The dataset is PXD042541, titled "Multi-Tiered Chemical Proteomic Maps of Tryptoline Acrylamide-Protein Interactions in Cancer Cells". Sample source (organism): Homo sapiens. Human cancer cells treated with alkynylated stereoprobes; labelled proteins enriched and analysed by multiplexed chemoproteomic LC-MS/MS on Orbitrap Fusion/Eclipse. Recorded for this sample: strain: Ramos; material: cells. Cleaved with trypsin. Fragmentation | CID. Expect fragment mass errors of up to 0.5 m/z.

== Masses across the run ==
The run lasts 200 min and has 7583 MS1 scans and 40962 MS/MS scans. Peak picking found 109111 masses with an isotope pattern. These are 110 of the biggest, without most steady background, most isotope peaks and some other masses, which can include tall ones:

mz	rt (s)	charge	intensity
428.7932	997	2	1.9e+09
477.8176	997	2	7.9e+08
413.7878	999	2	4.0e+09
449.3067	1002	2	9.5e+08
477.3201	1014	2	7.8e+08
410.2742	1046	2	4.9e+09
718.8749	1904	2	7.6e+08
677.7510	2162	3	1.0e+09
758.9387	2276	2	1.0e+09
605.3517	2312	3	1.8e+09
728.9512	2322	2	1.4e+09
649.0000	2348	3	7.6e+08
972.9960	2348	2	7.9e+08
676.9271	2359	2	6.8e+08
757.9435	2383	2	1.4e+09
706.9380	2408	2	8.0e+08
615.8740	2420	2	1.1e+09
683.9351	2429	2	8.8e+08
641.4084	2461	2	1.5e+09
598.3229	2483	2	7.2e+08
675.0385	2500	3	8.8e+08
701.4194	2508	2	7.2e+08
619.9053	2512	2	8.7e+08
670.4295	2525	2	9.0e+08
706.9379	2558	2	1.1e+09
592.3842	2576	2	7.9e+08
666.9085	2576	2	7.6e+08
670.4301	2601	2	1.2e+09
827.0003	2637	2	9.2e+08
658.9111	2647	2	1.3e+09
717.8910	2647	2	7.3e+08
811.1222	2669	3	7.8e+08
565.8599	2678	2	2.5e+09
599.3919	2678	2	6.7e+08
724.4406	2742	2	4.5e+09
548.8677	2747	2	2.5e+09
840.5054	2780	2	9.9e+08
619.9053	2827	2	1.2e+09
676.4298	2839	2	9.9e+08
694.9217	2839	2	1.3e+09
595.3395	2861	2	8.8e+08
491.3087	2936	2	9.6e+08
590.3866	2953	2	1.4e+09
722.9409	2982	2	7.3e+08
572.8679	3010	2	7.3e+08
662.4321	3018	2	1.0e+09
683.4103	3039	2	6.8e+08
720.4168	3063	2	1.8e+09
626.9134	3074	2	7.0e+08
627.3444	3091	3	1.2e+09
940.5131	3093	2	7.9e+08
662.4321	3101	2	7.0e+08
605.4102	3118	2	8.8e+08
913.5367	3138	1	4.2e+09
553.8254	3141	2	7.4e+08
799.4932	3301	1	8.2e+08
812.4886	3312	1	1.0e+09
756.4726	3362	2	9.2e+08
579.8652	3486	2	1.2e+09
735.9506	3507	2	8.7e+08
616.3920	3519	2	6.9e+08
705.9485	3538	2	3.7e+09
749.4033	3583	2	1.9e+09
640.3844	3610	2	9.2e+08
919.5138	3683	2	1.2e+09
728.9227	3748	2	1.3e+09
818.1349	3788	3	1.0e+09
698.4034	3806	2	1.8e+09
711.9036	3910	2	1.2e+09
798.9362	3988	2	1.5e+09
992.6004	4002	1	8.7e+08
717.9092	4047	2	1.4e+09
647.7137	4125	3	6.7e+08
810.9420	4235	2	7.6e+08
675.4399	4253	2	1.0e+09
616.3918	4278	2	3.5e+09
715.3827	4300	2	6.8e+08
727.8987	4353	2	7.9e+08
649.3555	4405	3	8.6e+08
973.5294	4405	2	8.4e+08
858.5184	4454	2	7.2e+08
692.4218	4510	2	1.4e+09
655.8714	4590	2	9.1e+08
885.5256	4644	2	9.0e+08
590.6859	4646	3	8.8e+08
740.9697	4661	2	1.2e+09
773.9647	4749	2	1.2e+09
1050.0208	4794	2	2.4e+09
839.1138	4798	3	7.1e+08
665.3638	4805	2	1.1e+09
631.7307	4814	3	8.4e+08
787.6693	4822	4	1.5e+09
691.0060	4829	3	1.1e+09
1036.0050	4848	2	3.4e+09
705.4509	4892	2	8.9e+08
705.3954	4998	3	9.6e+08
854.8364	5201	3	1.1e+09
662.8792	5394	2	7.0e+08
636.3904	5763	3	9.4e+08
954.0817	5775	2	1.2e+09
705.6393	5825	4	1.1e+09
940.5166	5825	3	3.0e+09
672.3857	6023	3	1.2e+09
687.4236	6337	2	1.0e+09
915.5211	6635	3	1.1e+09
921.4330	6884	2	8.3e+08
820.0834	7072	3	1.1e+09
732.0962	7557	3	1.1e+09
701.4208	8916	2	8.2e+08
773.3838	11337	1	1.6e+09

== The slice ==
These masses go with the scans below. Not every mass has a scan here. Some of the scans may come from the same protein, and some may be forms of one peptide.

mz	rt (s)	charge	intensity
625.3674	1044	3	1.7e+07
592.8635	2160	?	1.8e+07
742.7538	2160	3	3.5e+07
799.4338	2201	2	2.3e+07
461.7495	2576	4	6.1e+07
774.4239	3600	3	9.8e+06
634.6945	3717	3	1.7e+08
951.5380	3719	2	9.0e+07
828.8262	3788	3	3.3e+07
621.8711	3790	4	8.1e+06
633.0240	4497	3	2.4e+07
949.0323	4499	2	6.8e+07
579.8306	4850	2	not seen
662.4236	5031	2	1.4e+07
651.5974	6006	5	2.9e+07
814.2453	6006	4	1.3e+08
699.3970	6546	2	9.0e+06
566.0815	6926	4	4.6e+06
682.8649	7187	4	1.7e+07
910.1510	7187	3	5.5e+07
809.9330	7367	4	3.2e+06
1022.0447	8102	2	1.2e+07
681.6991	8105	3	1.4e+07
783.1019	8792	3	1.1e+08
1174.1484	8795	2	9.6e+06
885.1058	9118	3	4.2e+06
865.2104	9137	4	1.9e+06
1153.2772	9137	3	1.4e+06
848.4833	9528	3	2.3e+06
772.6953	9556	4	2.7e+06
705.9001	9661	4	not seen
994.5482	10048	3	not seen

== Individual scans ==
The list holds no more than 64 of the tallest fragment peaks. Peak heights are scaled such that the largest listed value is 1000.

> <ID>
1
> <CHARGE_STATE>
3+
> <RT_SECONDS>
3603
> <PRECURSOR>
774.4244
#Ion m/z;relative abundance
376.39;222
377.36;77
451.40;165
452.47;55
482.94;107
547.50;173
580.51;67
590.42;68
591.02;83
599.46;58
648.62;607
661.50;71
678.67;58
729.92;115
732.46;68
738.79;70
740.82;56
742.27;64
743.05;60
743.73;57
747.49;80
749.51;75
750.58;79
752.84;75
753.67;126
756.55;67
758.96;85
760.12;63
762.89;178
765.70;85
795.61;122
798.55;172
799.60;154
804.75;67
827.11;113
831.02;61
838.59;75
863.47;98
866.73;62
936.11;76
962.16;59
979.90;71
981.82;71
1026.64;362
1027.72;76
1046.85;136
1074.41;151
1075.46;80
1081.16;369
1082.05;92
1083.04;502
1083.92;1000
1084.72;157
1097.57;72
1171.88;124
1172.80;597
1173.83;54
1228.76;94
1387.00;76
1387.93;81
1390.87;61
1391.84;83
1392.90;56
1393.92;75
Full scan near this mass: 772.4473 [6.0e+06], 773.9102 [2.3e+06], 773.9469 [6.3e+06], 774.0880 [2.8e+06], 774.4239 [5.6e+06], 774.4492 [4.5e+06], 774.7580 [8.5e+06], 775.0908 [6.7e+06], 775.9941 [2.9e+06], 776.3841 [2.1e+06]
Best candidate: (tmtpro)-NK(tmtpro)LESDYMAASSQLR
Match confidence: almost certain, 99%
Protein: Structural maintenance of chromosomes protein 5 (SMC5, Q8IY18)
Peak labels:
ion	m/z
b(6)^2+	648.62
y(9)	1026.64
b(4)^2+	547.50
b(14)^2+	1074.41
b(8)^2+	795.61
b(7)^2+	729.92
b(3)^2+	482.94
y(8)	863.47
y(11)	1228.76
b(5)^2+	591.02
y(9) iso1	1027.72
y(6)	661.50
y(7)	732.46
y(5)	590.42
b(10)^2+	866.73
b(9)^2+	831.02

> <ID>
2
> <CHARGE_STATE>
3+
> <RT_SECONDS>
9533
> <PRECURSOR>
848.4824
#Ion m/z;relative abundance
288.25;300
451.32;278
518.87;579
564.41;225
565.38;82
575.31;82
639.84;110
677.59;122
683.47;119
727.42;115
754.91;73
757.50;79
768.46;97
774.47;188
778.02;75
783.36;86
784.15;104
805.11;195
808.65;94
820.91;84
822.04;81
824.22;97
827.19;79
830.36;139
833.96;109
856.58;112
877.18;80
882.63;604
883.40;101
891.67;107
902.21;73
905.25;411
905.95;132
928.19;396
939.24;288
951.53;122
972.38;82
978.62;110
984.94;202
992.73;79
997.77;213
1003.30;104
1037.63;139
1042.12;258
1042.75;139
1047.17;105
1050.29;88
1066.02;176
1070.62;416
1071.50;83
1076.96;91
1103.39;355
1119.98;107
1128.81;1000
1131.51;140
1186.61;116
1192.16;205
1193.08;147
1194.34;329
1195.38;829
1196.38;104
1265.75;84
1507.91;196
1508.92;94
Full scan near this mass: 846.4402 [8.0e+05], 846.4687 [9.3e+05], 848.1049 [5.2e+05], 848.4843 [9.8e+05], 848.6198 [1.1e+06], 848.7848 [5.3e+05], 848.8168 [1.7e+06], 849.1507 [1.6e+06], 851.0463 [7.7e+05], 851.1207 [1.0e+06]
Best candidate: (tmtpro)-SK(tmtpro)PDLESSLESLVFDLR
Match confidence: almost certain, 99%
Protein: M-phase phosphoprotein 8 (MPHOSPH8, Q99549)
Peak labels:
ion	m/z
b(15)^2+	1128.81
b(11)-H2O^2+	882.63
b(4)^2+	518.87
y(2)	288.25
b(12)-H2O^2+	939.24
b(13)^2+	997.77
y(13)	1507.91
b(9)-H2O^2+	774.47
b(7)^2+	683.47
y(8)	978.62
b(6)^2+	639.84
b(11)^2+	891.67
y(13) iso1	1508.92
y(16)^2+	1076.96
b(9)^2+	783.36
y(11)	1265.75
b(5)^2+	575.31

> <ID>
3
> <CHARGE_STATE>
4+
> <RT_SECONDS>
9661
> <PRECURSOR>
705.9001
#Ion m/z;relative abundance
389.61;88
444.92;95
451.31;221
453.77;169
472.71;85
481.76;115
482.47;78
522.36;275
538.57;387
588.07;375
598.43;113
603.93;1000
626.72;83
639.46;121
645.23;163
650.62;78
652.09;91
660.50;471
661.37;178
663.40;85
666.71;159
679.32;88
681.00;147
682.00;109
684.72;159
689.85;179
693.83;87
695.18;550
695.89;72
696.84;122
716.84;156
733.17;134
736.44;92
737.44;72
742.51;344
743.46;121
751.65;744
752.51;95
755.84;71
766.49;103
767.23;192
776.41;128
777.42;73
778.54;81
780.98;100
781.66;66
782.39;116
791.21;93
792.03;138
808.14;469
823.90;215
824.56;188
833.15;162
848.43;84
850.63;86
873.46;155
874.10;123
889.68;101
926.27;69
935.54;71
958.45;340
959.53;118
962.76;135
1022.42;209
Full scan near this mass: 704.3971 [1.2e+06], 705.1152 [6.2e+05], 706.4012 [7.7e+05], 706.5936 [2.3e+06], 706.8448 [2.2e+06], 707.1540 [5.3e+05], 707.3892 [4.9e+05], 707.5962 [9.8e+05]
Best candidate: (tmtpro)-VTGLTEGLVDVILYHQPDDK(tmtpro)
Match confidence: almost certain, 99%
Protein: a variant or close relative of Heterogeneous nuclear ribonucleoprotein R (HNRNPR, O43390)
Peak labels:
ion	m/z
y(7)^2+	603.93
b(12)^2+	751.65
b(11)^2+	695.18
y(8)^2+	660.50
b(13)^2+	808.14
b(9)^2+	588.07
b(12)-H2O^2+	742.51
y(14)^2+ or b(15)^2+	958.45
y(1)	451.31
y(11)^2+	823.90
b(16)^2+	1022.42
y(12)^2+	873.46
b(5)	776.41
y(10)^2+	766.49
b(14)^2+	889.68
y(3)-H2O	663.40
y(4)	778.54
b(5) iso1	777.42

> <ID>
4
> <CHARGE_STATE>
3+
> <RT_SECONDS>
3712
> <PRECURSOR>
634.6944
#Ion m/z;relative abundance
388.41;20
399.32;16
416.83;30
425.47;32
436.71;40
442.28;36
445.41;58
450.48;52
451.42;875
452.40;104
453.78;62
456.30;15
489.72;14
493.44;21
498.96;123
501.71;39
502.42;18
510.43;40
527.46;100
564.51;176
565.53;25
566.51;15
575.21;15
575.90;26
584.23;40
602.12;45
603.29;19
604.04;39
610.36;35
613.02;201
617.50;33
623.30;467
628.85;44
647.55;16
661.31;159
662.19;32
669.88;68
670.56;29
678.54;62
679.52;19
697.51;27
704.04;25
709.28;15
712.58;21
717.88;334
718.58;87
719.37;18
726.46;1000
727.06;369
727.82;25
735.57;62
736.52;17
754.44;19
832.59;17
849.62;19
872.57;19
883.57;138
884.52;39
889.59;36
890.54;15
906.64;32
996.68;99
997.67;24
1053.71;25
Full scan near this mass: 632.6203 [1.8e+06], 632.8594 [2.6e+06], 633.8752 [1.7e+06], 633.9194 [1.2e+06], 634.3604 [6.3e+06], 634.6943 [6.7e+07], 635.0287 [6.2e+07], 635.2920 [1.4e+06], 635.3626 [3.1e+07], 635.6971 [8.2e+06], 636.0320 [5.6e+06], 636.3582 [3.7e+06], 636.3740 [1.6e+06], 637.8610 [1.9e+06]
Best candidate: (tmtpro)-FSASGELGNGNIK(tmtpro)
Match confidence: almost certain, 99%
Protein: Proliferating cell nuclear antigen (PCNA, P12004)
Peak labels:
ion	m/z
y(1)	451.42
b(10)^2+	613.02
y(2)	564.51
b(6)	883.57
b(7)^2+	498.96
b(8)^2+	527.46
b(7)	996.68
y(4)-NH3	718.58
b(11)^2+	669.88
y(4)	735.57
y(6)^2+	453.78
y(3)	678.54
y(7)^2+	510.43
b(6) iso1	884.52
y(6)-NH3	889.59
b(6)^2+	442.28
b(3)	610.36
y(6)	906.64
b(4)	697.51
b(8)	1053.71
y(2) iso1	565.53
b(7) iso1	997.67
y(3) iso1	679.52
y(6)-NH3 iso1	890.54

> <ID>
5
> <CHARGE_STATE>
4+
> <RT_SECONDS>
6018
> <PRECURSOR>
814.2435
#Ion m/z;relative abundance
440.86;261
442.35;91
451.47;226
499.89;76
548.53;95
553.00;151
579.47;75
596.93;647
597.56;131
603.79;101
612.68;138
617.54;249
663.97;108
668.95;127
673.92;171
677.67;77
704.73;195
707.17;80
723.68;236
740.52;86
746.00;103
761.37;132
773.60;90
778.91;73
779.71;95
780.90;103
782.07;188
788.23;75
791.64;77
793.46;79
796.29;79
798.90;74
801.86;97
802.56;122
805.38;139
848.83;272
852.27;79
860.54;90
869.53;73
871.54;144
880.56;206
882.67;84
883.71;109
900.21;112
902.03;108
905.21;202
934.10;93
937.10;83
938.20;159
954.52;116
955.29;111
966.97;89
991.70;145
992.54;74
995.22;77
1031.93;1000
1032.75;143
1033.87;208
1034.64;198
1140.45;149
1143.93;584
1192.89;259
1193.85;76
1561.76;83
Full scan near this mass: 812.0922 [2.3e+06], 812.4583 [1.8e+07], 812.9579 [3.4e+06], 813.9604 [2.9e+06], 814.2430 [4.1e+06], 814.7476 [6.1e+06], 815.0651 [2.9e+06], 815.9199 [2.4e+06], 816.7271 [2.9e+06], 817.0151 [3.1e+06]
Best candidate: (tmtpro)-EIEGEEIEIVLAK(tmtpro)PPDK(tmtpro)K(tmtpro)
Match confidence: almost certain, 99%
Protein: Heterogeneous nuclear ribonucleoprotein R (HNRNPR, O43390)
Peak labels:
ion	m/z
b(13)^2+	1031.93
y(5)^2+	596.93
y(7)^2+	848.83
y(5)	1192.89
b(10)^2+	723.68
y(1)	451.47
y(8)^2+	905.21
b(9)^2+	673.92
b(6)	991.70
y(2)	883.71
y(4)^2+	548.53
y(15)^3+	860.54
y(5) iso1	1193.85
y(3)^2+	499.89
b(6) iso1	992.54

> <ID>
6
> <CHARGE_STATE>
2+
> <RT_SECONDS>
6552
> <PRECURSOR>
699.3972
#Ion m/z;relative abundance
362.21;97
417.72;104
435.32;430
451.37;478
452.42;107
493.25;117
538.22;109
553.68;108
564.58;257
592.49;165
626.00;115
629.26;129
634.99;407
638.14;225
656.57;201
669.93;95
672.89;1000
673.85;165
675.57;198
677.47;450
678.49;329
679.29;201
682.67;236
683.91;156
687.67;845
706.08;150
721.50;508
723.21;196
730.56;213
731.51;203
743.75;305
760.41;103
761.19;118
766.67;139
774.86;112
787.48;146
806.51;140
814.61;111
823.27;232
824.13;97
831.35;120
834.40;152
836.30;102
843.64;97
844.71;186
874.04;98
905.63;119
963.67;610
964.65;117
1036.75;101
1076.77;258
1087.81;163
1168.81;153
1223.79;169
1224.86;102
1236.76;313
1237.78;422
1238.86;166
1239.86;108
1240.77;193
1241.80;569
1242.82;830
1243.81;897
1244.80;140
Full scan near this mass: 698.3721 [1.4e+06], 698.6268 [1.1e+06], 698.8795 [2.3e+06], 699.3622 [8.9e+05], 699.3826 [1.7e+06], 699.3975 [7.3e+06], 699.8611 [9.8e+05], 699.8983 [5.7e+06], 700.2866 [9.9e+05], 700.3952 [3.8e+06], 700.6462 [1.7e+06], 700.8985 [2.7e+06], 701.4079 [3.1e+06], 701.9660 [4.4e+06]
Best candidate: (tmtpro)-GMVEIELFR
Match confidence: almost certain, 99%
Protein: Structural maintenance of chromosomes protein 5 (SMC5, Q8IY18)
Peak labels:
ion	m/z
b(6)	963.67
b(4)	721.50
y(5)	677.47
y(3)	435.32
b(7)	1076.77
y(4) or a(3)	564.58
b(8)	1223.79
b(3)	592.49
y(6)	806.51
y(7)	905.63
b(6) iso1	964.65
b(2)	493.25
b(8) iso1	1224.86
y(8)	1036.75
b(1)	362.21

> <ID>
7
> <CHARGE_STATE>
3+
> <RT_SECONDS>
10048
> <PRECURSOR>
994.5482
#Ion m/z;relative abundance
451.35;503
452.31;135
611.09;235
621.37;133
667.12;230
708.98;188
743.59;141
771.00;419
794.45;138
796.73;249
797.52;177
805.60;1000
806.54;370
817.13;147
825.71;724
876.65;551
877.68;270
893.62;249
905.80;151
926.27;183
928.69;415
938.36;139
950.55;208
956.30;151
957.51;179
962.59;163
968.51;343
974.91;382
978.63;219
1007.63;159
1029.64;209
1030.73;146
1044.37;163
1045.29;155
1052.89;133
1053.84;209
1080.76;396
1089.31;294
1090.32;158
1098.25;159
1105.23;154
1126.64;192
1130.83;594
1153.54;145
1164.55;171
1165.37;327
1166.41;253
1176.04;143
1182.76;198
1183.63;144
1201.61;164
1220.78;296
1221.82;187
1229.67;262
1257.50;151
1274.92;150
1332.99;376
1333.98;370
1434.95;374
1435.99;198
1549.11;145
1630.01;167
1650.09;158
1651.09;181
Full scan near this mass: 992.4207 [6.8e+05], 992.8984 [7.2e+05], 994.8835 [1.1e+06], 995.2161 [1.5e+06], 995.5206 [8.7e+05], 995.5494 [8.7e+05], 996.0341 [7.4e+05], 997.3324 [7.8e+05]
Best candidate: (tmtpro)-NFEVVDLVDVNTPDLMAPVSAK(tmtpro)
Match confidence: highly likely, 90%
Protein: Thioredoxin-interacting protein (TXNIP, Q9H3M7)
Peak labels:
ion	m/z
y(5)	805.60
b(12)^2+	825.71
y(6)	876.65
y(1)	451.35
y(10)	1332.99
b(10)	1434.95
y(10) iso1	1333.98
y(5) iso1	806.54
b(8)	1220.78
b(17)^2+	1089.31
y(6) iso1	877.68
b(5)	893.62
b(8)^2+	611.09
y(10)^2+	667.12
b(16)^2+	1053.84
b(10) iso1	1435.99
b(8) iso1	1221.82
b(12) iso1	1651.09
y(13)-NH3	1630.01
y(7)	1007.63
b(12)	1650.09
b(4)	794.45
y(1) iso1	452.31

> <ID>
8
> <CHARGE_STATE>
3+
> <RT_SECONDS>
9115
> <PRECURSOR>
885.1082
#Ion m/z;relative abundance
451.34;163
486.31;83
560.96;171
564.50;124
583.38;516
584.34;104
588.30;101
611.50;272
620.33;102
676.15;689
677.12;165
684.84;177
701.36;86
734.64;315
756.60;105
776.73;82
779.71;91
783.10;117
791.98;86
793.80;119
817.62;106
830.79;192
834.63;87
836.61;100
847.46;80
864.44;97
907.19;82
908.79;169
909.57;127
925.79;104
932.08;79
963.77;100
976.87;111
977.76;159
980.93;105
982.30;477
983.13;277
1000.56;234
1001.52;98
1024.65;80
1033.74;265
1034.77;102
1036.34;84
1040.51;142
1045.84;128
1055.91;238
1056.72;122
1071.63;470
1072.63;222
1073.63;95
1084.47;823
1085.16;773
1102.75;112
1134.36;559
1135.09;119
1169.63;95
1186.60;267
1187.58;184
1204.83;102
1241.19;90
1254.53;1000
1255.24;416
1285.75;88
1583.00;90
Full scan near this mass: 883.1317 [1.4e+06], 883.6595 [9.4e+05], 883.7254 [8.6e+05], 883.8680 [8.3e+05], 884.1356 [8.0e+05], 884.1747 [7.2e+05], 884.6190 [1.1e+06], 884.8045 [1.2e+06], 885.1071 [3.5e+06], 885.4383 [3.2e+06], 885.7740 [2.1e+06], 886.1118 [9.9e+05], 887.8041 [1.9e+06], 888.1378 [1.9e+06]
Best candidate: (tmtpro)-FMPPPTYTEVDPC(cam)ILNNNVQ
Match confidence: highly likely, 90%
Protein: Thioredoxin-interacting protein (TXNIP, Q9H3M7)
Peak labels:
ion	m/z
b(19)^2+	1254.53
b(2)	583.38
y(9)	1071.63
b(10)^2+	734.64
y(10)	1186.60
b(15)^2+	1033.74
y(9) iso1	1072.63
y(10) iso1	1187.58
b(11)-H2O^2+	783.10
b(2) iso1	584.34
b(18)^2+	1204.83
y(5)	588.30
b(11)	1583.00
y(11)	1285.75
y(6)	701.36
b(11)^2+	791.98
b(15)-H2O^2+	1024.65

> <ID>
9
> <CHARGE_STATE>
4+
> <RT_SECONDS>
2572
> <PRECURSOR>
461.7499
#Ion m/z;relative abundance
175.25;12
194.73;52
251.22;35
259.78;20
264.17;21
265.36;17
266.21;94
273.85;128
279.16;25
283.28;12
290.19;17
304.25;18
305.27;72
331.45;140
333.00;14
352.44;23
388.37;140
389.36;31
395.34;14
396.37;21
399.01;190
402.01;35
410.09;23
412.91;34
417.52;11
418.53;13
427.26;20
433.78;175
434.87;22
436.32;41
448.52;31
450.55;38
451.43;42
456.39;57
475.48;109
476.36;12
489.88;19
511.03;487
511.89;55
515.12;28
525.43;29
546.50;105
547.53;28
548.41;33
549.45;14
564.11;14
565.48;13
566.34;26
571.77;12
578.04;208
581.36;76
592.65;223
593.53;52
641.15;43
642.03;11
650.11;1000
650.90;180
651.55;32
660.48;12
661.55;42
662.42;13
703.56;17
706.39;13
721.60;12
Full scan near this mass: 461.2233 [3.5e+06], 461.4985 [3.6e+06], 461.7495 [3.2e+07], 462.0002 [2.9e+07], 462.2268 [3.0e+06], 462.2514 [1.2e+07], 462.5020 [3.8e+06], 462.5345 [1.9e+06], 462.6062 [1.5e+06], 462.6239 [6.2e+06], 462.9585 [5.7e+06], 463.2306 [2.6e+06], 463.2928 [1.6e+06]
Best candidate: LK(tmtpro)DYAFVHFEDR
Match confidence: almost certain, 99%
Protein: Heterogeneous nuclear ribonucleoprotein R (HNRNPR, O43390)
Peak labels:
ion	m/z
y(10)^2+	650.11
y(8)^2+	511.03
y(9)^2+	592.65
y(11)^3+	578.04
y(10)^3+	433.78
b(3)^2+	331.45
b(2)^2+	273.85
y(7)^2+	475.48
b(2)	546.50
b(3)	661.55
b(2) iso1	547.53
y(4)	566.34
b(3) iso1	662.42

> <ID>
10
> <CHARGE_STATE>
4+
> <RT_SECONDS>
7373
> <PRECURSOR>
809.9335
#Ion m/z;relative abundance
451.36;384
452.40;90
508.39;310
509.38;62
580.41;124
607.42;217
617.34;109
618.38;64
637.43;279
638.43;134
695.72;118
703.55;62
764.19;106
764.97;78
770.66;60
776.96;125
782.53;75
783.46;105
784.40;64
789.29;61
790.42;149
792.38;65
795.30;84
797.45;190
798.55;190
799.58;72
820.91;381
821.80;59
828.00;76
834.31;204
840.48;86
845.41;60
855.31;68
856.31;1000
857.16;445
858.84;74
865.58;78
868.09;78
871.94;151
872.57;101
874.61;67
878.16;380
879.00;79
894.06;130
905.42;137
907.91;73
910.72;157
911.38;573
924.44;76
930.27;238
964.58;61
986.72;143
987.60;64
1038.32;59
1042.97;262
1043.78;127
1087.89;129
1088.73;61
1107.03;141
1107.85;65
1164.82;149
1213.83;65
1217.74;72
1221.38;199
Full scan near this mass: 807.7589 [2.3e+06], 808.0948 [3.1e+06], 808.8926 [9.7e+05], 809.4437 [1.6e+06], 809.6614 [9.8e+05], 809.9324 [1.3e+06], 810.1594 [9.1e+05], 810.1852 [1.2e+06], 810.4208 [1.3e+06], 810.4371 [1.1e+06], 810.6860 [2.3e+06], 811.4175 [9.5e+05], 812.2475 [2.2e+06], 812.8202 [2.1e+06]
Best candidate: (tmtpro)-EK(tmtpro)WTEEDIAPYIQDLC(cam)GEK(tmtpro)
Match confidence: almost certain, 99%
Protein: Sister chromatid cohesion protein DCC1 (DSCC1, Q9BVC3)
Peak labels:
ion	m/z
y(12)^2+ or b(9)^2+	856.31
y(1)	451.36
b(8)^2+	820.91
y(3)	637.43
b(12)^2+ or y(15)^2+	1042.97
y(4)	797.45
y(5)	910.72
b(13)^2+	1107.03
y(3) iso1	638.43
y(2)	580.41
y(10)^2+ or b(7)^2+	764.19
y(1) iso1	452.40

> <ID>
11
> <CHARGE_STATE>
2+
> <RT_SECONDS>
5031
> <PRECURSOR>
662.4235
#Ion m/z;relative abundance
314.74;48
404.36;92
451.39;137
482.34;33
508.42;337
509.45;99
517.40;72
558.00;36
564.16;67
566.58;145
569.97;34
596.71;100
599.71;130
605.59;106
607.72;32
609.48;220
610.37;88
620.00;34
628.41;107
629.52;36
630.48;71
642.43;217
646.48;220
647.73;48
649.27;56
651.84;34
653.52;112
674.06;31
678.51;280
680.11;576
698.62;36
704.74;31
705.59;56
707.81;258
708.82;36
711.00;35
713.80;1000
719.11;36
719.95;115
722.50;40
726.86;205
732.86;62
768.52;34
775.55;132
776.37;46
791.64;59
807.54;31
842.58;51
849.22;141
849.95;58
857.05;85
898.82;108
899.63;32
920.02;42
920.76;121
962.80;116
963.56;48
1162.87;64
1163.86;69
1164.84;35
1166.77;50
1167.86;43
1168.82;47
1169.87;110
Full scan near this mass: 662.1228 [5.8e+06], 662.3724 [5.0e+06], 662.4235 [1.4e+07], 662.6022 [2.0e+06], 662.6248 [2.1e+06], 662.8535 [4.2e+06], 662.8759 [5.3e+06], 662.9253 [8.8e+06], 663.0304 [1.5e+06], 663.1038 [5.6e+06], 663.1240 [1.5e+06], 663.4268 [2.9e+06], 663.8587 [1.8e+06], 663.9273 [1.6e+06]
Best candidate: (tmtpro)-VLEPVPLPR
Match confidence: highly likely, 90%
Protein: Coiled-coil domain-containing protein 88B (CCDC88B, A6NC98)
Peak labels:
ion	m/z
y(6)	678.51
b(3)	646.48
y(8)	920.76
parent-H2O^2+	653.52
b(3)-H2O	628.41
b(1)	404.36
b(2)	517.40
b(5)	842.58
b(3)-H2O iso1	629.52
y(4)	482.34
y(7)	807.54

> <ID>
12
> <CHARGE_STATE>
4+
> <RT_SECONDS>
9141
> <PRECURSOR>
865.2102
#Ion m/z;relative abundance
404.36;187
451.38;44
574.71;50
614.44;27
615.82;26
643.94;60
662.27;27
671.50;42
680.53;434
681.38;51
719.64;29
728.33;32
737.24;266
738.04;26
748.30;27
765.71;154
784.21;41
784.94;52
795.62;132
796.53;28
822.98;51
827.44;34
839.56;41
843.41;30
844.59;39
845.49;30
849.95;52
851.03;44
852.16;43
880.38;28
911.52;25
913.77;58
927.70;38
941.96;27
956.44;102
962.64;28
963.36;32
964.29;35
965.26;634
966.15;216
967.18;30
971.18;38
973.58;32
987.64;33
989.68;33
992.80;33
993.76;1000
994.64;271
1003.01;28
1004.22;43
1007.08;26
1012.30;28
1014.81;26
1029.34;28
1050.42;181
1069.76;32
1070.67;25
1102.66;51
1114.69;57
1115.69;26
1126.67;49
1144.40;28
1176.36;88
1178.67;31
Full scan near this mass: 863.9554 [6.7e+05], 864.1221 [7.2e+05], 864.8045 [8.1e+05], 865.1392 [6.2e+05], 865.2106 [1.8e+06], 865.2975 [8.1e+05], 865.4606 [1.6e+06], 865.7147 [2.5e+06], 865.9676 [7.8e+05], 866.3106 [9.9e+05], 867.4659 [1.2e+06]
Best candidate: (tmtpro)-VPLNTC(cam)LQELGPLEPEEMIEHC(cam)LK(tmtpro)
Match confidence: highly likely, 90%
Protein: Sister chromatid cohesion protein DCC1 (DSCC1, Q9BVC3)
Peak labels:
ion	m/z
y(14)^2+	993.76
y(13)^2+	965.26
b(9)^2+	680.53
b(10)^2+	737.24
b(1)	404.36
y(15)^2+	1050.42
b(11)^2+	765.71
y(10)^2+	795.62
y(13)-H2O^2+ or y(13)-NH3^2+	956.44
y(16)^2+	1114.69
b(7)	1102.66
y(1)	451.38
b(6)	989.68
b(3)	614.44

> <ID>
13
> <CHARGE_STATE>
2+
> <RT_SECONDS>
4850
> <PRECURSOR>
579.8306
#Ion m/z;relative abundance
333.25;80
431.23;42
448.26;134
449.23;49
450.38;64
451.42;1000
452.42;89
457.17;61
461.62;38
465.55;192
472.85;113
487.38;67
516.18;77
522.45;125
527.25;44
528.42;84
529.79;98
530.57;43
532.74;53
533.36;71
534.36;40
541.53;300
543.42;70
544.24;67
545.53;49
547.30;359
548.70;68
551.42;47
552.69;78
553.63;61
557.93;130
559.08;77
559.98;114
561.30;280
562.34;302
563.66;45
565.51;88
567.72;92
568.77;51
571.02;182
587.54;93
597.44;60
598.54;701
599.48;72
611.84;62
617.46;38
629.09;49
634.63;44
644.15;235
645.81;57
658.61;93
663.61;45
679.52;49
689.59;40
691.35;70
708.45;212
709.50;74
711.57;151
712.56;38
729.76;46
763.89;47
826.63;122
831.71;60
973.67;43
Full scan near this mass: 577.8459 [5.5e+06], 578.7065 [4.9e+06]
Best candidate: NAFDLFK(tmtpro)
Match confidence: almost certain, 99%
Protein: M-phase phosphoprotein 8 (MPHOSPH8, Q99549)
Peak labels:
ion	m/z
y(1)	451.42
y(2)	598.54
b(5)	561.30
b(6)	708.45
parent-H2O^2+	571.02
y(3)	711.57
b(4)	448.26
y(4)	826.63
y(1) iso1	452.42
b(3)	333.25
b(6) iso1	709.50
y(2) iso1	599.48
a(5)	533.36
b(6)-NH3	691.35
b(5)-H2O	543.42
y(5)^2+	487.38
b(4) iso1	449.23
y(5)	973.67
b(4)-NH3	431.23
y(3) iso1	712.56

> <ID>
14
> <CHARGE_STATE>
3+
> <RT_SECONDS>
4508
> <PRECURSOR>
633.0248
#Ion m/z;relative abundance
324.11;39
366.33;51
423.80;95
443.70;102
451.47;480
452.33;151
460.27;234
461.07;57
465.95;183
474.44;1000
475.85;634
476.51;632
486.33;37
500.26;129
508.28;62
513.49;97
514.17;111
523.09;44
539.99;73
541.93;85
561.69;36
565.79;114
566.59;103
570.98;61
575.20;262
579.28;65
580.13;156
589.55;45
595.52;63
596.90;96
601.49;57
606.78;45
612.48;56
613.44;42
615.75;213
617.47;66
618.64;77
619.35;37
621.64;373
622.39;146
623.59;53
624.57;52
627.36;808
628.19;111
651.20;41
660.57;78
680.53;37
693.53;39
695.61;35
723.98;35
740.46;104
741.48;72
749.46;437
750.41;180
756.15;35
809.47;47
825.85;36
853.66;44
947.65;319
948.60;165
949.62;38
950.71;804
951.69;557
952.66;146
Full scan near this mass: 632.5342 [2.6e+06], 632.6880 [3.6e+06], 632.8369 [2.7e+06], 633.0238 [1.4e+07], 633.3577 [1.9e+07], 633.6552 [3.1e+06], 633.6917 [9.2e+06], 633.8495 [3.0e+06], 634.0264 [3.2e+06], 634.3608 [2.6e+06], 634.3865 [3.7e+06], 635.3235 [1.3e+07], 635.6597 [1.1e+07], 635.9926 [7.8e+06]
Best candidate: (tmtpro)-EGSGNPTPLINPLAGR
Match confidence: highly likely, 90%
Protein: CCR4-NOT transcription complex subunit 2 (CNOT2, Q9NZN8)
Peak labels:
ion	m/z
y(9)	950.71
y(9)^2+	475.85
y(9) iso1	951.69
b(5)	749.46
b(7)	947.65
y(11)^2+	575.20
b(5) iso1	750.41
b(7) iso1	948.60
y(7)	740.46
y(5)	513.49
y(13)^2+	660.57
b(4)-H2O	617.47
y(8)	853.66

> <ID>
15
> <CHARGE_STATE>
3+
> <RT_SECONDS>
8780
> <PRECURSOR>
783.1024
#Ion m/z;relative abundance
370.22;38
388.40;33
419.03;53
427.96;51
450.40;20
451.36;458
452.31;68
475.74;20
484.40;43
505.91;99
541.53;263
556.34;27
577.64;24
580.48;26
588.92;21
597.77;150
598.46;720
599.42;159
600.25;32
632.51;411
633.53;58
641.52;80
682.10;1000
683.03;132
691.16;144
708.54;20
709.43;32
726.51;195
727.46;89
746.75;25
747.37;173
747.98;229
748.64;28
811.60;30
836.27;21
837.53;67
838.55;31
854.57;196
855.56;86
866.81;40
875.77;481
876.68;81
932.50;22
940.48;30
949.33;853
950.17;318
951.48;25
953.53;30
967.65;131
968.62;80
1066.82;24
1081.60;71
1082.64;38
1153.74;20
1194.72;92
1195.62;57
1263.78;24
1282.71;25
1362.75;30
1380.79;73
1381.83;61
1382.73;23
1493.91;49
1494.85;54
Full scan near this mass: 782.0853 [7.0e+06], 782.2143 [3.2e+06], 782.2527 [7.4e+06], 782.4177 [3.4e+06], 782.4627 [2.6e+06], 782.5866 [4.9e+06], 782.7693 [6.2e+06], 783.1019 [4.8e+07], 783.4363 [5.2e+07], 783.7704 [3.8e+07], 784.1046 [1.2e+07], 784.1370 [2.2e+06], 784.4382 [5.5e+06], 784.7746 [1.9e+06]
Best candidate: (tmtpro)-EFNEEGALSVLQQFK(tmtpro)
Match confidence: almost certain, 99%
Protein: Heterogeneous nuclear ribonucleoprotein R (HNRNPR, O43390)
Peak labels:
ion	m/z
b(10)-H2O^2+	682.10
b(14)^2+	949.33
y(2)	598.46
b(13)^2+	875.77
y(1)	451.36
b(9)-H2O^2+	632.51
b(7)^2+	541.53
y(4)	854.57
y(3)	726.51
b(11)^2+	747.37
y(2) iso1	599.42
b(8)^2+	597.77
b(10)^2+	691.16
y(5)	967.65
b(6)^2+	505.91
b(8)	1194.72
y(3) iso1	727.46
y(4) iso1	855.56
b(9)^2+	641.52
y(5) iso1	968.62
b(10)	1380.79
b(7)	1081.60
y(1) iso1	452.31
y(4)-NH3	837.53
b(10) iso1	1381.83
b(8) iso1	1195.62
b(11) iso1	1494.85
y(4)^2+	427.96
b(11)	1493.91
y(5)^2+	484.40
b(7) iso1	1082.64
y(3)-NH3	709.43
y(4)-NH3 iso1	838.55
b(10)-H2O	1362.75
b(5)	953.53
b(12)^2+	811.60
y(2)-H2O	580.48
y(7)^2+	577.64
y(6)	1066.82
b(8)-H2O^2+	588.92
y(3)-H2O	708.54
y(7)	1153.74

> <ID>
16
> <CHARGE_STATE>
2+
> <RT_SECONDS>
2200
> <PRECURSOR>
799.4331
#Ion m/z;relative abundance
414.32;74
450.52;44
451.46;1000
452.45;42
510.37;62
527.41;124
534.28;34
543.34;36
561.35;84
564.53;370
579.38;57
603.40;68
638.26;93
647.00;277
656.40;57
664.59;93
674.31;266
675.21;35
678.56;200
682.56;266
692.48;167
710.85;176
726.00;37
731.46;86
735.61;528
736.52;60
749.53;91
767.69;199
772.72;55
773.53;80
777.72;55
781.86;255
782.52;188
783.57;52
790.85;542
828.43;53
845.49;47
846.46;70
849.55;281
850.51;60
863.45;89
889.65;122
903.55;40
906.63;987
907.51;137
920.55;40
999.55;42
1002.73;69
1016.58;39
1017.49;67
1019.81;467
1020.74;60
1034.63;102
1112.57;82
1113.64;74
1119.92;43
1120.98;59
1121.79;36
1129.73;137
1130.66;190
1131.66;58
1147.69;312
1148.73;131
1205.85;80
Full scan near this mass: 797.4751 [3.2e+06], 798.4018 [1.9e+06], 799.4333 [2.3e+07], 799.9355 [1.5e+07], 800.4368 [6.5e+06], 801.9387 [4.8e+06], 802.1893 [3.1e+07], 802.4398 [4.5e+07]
Compared with scan 4, the neutral mass is about 304.21 Da lighter. Recurring here: that scan's y(1), y(2), y(3), y(4) and y(6). Shifted by that mass: scan 4's b(6) to 579.38, b(7) to 692.48, b(8) to 749.53.
Best candidate: FSASGELGNGNIK(tmtpro)
Match confidence: almost certain, 99%
Protein: Proliferating cell nuclear antigen (PCNA, P12004)
Peak labels:
ion	m/z
y(1)	451.46
y(6)	906.63
parent-H2O^2+	790.85
y(4)	735.61
y(7)	1019.81
y(2)	564.53
b(12)	1147.69
y(5)	849.55
y(10)^2+	647.00
y(11)^2+	682.56
y(3)	678.56
b(12)-NH3	1130.66
b(7)	692.48
b(12)-H2O	1129.73
y(6) iso1	907.51
y(6)-NH3	889.65
b(11)	1034.63
b(8)	749.53
b(9)	863.45
b(8)-H2O	731.46
b(6)-H2O	561.35
y(9)	1205.85
b(9)-NH3	846.46
y(7)-NH3	1002.73
b(11)-NH3	1017.49
y(4) iso1	736.52
y(7) iso1	1020.74
y(5) iso1	850.51
b(12)-NH3 iso1	1131.66
b(6)	579.38
b(9)-H2O	845.49
y(1) iso1	452.45
b(10)	920.55
b(10)-NH3	903.55
b(11)-H2O	1016.58
y(12)^2+	726.00

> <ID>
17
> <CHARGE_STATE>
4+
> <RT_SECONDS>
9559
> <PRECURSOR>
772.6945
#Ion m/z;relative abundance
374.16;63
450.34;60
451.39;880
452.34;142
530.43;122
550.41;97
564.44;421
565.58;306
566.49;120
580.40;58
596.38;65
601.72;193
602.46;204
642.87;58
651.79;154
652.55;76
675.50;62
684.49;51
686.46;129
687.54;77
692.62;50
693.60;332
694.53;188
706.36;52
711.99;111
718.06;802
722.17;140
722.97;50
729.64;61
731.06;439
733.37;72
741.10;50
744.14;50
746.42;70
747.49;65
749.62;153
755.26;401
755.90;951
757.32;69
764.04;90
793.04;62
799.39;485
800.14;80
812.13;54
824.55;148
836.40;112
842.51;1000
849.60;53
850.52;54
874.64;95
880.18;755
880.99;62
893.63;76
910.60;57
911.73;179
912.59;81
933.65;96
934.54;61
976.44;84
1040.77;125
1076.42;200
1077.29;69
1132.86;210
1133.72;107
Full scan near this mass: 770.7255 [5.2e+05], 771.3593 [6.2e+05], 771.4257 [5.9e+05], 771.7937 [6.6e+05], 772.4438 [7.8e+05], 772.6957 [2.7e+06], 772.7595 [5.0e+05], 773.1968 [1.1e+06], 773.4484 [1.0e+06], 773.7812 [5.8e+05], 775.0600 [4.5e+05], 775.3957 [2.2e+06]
Best candidate: (tmtpro)-LEAELQAAATSK(tmtpro)EEALMELK(tmtpro)
Match confidence: almost certain, 99%
Protein: Coiled-coil domain-containing protein 88B (CCDC88B, A6NC98)
Peak labels:
ion	m/z
y(1)	451.39
y(2)	564.44
y(3)	693.60
b(16)^2+	1132.86
b(15)^2+	1076.42
y(3) iso1	694.53
b(12)^2+	911.73
b(10)^2+	651.79
y(4)	824.55
y(1) iso1	452.34
b(11)-H2O^2+	686.46
b(14)^2+	1040.77
b(13)^2+	976.44
y(10)^2+	893.63
y(3)-H2O	675.50

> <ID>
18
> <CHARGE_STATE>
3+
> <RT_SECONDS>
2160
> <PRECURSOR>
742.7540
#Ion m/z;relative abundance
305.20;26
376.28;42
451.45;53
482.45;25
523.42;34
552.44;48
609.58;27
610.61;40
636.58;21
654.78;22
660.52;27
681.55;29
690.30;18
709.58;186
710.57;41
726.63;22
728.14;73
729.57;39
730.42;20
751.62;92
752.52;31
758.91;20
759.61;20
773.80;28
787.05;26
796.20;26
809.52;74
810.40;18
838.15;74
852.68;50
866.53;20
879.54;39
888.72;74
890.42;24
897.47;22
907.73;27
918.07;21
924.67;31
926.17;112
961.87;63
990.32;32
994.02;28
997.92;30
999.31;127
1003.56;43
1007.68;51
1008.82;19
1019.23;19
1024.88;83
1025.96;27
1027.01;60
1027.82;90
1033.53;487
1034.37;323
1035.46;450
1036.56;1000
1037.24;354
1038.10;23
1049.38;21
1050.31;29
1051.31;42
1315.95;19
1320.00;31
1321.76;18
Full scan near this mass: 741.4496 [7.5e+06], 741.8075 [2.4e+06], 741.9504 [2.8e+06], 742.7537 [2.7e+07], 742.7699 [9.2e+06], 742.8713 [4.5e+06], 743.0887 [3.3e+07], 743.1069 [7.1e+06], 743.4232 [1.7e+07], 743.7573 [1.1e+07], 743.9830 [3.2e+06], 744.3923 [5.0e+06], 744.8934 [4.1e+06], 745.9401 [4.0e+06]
Best candidate: (tmtpro)-AFLDRPSQPTQETK(tmtpro)
Match confidence: almost certain, 99%
Protein: Thioredoxin-interacting protein (TXNIP, Q9H3M7)
Peak labels:
ion	m/z
b(10)^2+	709.58
y(13)^2+	926.17
b(4)	751.62
b(13)^2+	888.72
y(4)	809.52
b(12)^2+	838.15
y(1)	451.45
y(6)	1007.68
y(12)^2+	852.68
y(2)	552.44
b(8)^2+	610.61
b(2)	523.42
b(4) iso1	752.52
y(3)	681.55
y(9)^2+	660.52
b(5)	907.73
y(11)^2+	796.20
b(3)	636.58
y(6) iso1	1008.82
y(4) iso1	810.40

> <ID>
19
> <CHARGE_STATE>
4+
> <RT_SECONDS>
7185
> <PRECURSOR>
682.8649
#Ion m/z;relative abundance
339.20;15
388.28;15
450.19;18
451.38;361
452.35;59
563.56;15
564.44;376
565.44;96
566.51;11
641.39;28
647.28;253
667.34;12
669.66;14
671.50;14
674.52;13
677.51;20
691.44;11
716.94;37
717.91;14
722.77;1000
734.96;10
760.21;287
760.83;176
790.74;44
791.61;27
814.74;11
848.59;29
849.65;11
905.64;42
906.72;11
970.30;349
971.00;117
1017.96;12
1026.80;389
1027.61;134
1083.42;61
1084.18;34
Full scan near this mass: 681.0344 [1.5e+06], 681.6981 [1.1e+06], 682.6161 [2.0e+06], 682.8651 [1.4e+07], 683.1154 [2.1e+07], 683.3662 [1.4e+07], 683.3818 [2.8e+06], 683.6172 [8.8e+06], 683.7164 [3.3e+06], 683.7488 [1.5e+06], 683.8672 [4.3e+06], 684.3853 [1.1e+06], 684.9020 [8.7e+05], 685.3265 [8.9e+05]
Best candidate: (tmtpro)-GQFNFDHPDAFDNELILK(tmtpro)
Match confidence: highly likely, 90%
Protein: Uridine-cytidine kinase 2 (UCK2, Q9BZX2)
Peak labels:
ion	m/z
b(15)^2+	1026.80
y(2)	564.44
y(1)	451.38
b(14)^2+	970.30
y(2) iso1	565.44
b(16)^2+	1083.42
y(1) iso1	452.35
b(13)^2+	905.64
b(12)^2+	848.59
y(3)	677.51

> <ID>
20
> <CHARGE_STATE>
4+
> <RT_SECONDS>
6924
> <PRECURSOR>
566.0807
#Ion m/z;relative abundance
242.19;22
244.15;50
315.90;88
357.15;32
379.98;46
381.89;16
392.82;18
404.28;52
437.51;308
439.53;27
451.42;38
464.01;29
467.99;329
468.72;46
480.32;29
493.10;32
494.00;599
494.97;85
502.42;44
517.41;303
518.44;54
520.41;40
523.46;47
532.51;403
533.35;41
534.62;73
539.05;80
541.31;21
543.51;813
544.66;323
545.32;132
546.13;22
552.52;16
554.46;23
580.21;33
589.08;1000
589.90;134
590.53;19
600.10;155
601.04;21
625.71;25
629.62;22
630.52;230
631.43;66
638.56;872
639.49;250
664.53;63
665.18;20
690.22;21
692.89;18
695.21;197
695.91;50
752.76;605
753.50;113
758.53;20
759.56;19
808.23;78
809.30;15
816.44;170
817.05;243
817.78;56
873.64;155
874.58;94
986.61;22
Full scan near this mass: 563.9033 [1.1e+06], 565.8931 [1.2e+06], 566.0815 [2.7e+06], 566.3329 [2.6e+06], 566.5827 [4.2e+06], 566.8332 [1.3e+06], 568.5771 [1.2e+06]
Best candidate: (tmtpro)-VLIQDLVLEGDLSHIHR
Match confidence: almost certain, 99%
Protein: Protection of telomeres protein 1 (POT1, Q9NUX5)
Peak labels:
ion	m/z
y(10)^2+	589.08
y(11)^2+	638.56
b(7)^2+	543.51
y(13)^2+	752.76
b(6)^2+	494.00
y(9)^2+	532.51
y(8)^2+	467.99
b(5)^2+	437.51
b(2)	517.41
b(3)	630.52
y(12)^2+	695.21
y(14)^2+	816.44
b(5)	873.64
b(8)^2+	600.10
y(4)-NH3	545.32
b(5) iso1	874.58
b(3)^2+	315.90
b(9)^2+	664.53
b(2) iso1	518.44
b(1)	404.28
y(4)-NH3 iso1	546.13
b(6)	986.61
b(4)	758.53

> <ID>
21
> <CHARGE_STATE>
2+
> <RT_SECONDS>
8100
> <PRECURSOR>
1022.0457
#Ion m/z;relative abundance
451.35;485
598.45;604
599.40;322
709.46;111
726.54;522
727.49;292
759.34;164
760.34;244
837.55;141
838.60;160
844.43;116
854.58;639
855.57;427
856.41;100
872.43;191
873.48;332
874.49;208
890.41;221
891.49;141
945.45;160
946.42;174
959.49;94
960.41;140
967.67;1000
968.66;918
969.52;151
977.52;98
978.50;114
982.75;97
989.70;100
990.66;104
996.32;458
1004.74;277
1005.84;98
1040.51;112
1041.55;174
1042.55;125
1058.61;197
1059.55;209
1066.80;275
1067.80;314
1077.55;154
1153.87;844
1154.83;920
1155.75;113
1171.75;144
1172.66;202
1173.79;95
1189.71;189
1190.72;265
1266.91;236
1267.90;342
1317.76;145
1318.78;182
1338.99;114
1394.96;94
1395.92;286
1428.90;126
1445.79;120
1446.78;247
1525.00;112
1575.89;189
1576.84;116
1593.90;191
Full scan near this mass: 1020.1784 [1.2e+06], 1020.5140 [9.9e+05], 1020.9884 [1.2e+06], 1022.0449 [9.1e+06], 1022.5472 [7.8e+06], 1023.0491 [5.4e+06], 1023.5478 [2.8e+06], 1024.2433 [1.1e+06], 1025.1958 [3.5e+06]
Against scan 15, this peptide measures about 304.21 Da lighter. Shared peaks include scan 15's y(1), y(2), y(3), y(4), y(5), y(6) and y(7). Shifted by that mass: scan 15's b(8) to 890.41, b(11) to 1189.71.
Best candidate: EFNEEGALSVLQQFK(tmtpro)
Match confidence: almost certain, 99%
Protein: Heterogeneous nuclear ribonucleoprotein R (HNRNPR, O43390)
Peak labels:
ion	m/z
y(5)	967.67
y(7)	1153.87
y(4)	854.58
y(2)	598.45
y(3)	726.54
y(1)	451.35
y(4) iso1	855.57
b(8)-NH3	873.48
y(3) iso1	727.49
y(6)	1066.80
b(7)-NH3	760.34
y(8)	1266.91
b(8)	890.41
b(10)-NH3	1059.55
b(8)-NH3 iso1	874.49
b(11)-NH3	1172.66
b(10)-H2O	1058.61
b(8)-H2O	872.43
b(11)	1189.71
b(14)-NH3	1575.89
b(7)-H2O	759.34
b(12)	1317.76
y(4)-NH3	837.55
b(8) iso1	891.49
b(9)-NH3	960.41
b(13)	1445.79
b(14)-NH3 iso1	1576.84
y(3)-NH3	709.46
b(9)	977.52
b(11)-NH3 iso1	1173.79
y(10)	1394.96
b(9)-H2O	959.49

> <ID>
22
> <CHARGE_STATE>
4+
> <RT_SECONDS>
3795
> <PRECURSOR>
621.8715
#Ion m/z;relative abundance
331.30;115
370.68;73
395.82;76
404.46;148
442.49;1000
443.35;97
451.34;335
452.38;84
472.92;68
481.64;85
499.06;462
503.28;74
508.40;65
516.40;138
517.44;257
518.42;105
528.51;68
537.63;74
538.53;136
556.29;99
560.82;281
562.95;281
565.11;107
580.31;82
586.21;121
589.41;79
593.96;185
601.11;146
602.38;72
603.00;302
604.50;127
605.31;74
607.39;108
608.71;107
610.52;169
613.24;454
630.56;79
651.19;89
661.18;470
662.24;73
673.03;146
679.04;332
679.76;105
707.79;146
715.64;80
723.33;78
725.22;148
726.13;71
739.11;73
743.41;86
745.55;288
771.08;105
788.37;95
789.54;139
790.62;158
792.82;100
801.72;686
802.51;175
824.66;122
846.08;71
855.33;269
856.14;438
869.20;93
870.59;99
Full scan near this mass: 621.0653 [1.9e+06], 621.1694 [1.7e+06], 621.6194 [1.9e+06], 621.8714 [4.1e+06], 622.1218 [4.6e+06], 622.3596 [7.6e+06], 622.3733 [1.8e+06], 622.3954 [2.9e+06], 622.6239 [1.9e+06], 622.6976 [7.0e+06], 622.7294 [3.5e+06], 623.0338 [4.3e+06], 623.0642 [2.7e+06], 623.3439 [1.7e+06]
Best candidate: (tmtpro)-VLPESNSDVDQLK(tmtpro)K(tmtpro)
Match confidence: almost certain, 99%
Protein: Protection of telomeres protein 1 (POT1, Q9NUX5)
Peak labels:
ion	m/z
y(2)^2+	442.49
b(12)^2+	801.72
y(3)^2+	499.06
y(1)	451.34
b(2)	517.44
b(1)	404.46
b(7)^2+	516.40
b(2) iso1	518.42
y(8)^2+	771.08
b(4)	743.41
y(1) iso1	452.38

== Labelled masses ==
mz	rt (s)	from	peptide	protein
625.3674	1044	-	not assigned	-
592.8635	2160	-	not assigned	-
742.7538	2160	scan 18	(tmtpro)-AFLDRPSQPTQETK(tmtpro)	TXNIP
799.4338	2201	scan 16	FSASGELGNGNIK(tmtpro)	PCNA
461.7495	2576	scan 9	LK(tmtpro)DYAFVHFEDR	HNRNPR
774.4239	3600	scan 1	(tmtpro)-NK(tmtpro)LESDYMAASSQLR	SMC5
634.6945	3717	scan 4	(tmtpro)-FSASGELGNGNIK(tmtpro)	PCNA
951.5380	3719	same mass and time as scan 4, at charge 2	(tmtpro)-FSASGELGNGNIK(tmtpro)	PCNA
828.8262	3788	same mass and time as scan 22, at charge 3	(tmtpro)-VLPESNSDVDQLK(tmtpro)K(tmtpro)	POT1
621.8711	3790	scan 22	(tmtpro)-VLPESNSDVDQLK(tmtpro)K(tmtpro)	POT1
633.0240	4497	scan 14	(tmtpro)-EGSGNPTPLINPLAGR	CNOT2
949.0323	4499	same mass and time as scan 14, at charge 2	(tmtpro)-EGSGNPTPLINPLAGR	CNOT2
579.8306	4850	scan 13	NAFDLFK(tmtpro)	MPHOSPH8
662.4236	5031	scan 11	(tmtpro)-VLEPVPLPR	CCDC88B
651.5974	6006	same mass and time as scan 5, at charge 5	(tmtpro)-EIEGEEIEIVLAK(tmtpro)PPDK(tmtpro)K(tmtpro)	HNRNPR
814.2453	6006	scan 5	(tmtpro)-EIEGEEIEIVLAK(tmtpro)PPDK(tmtpro)K(tmtpro)	HNRNPR
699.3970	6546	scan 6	(tmtpro)-GMVEIELFR	SMC5
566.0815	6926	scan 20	(tmtpro)-VLIQDLVLEGDLSHIHR	POT1
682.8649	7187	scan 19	(tmtpro)-GQFNFDHPDAFDNELILK(tmtpro)	UCK2
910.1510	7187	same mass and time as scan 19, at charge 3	(tmtpro)-GQFNFDHPDAFDNELILK(tmtpro)	UCK2
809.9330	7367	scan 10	(tmtpro)-EK(tmtpro)WTEEDIAPYIQDLC(cam)GEK(tmtpro)	DSCC1
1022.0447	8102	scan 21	EFNEEGALSVLQQFK(tmtpro)	HNRNPR
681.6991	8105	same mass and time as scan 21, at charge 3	EFNEEGALSVLQQFK(tmtpro)	HNRNPR
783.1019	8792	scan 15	(tmtpro)-EFNEEGALSVLQQFK(tmtpro)	HNRNPR
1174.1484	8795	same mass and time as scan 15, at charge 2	(tmtpro)-EFNEEGALSVLQQFK(tmtpro)	HNRNPR
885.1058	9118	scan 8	(tmtpro)-FMPPPTYTEVDPC(cam)ILNNNVQ	TXNIP
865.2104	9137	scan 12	(tmtpro)-VPLNTC(cam)LQELGPLEPEEMIEHC(cam)LK(tmtpro)	DSCC1
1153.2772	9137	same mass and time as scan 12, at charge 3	(tmtpro)-VPLNTC(cam)LQELGPLEPEEMIEHC(cam)LK(tmtpro)	DSCC1
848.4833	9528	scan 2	(tmtpro)-SK(tmtpro)PDLESSLESLVFDLR	MPHOSPH8
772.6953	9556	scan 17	(tmtpro)-LEAELQAAATSK(tmtpro)EEALMELK(tmtpro)	CCDC88B
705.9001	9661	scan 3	(tmtpro)-VTGLTEGLVDVILYHQPDDK(tmtpro)	a variant or close relative of HNRNPR
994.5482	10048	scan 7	(tmtpro)-NFEVVDLVDVNTPDLMAPVSAK(tmtpro)	TXNIP

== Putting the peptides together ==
- Scans 1 and 6: 2 peptides of Structural maintenance of chromosomes protein 5 (SMC5, Q8IY18). These scans cover residues 121-129 and 782-796 of its 1101 residues.
- Scans 2 and 13: 2 peptides of M-phase phosphoprotein 8 (MPHOSPH8, Q99549). These scans cover residues 182-198 and 446-452 of its 860 residues.
- Scans 3, 5, 9, 15 and 21: 4 peptides of Heterogeneous nuclear ribonucleoprotein R (HNRNPR, O43390) or of its close relatives.
- Scans 7, 8 and 18: 3 peptides of Thioredoxin-interacting protein (TXNIP, Q9H3M7). These scans cover residues 127-140, 142-163 and 372-391 of its 391 residues.
- Scans 10 and 12: 2 peptides of Sister chromatid cohesion protein DCC1 (DSCC1, Q9BVC3). These scans cover residues 224-247 and 346-364 of its 393 residues.
- Scans 11 and 17: 2 peptides of Coiled-coil domain-containing protein 88B (CCDC88B, A6NC98). These scans cover residues 923-942 and 1301-1309 of its 1476 residues.
- Scans 20 and 22: 2 peptides of Protection of telomeres protein 1 (POT1, Q9NUX5). These scans cover residues 196-212 and 277-290 of its 634 residues.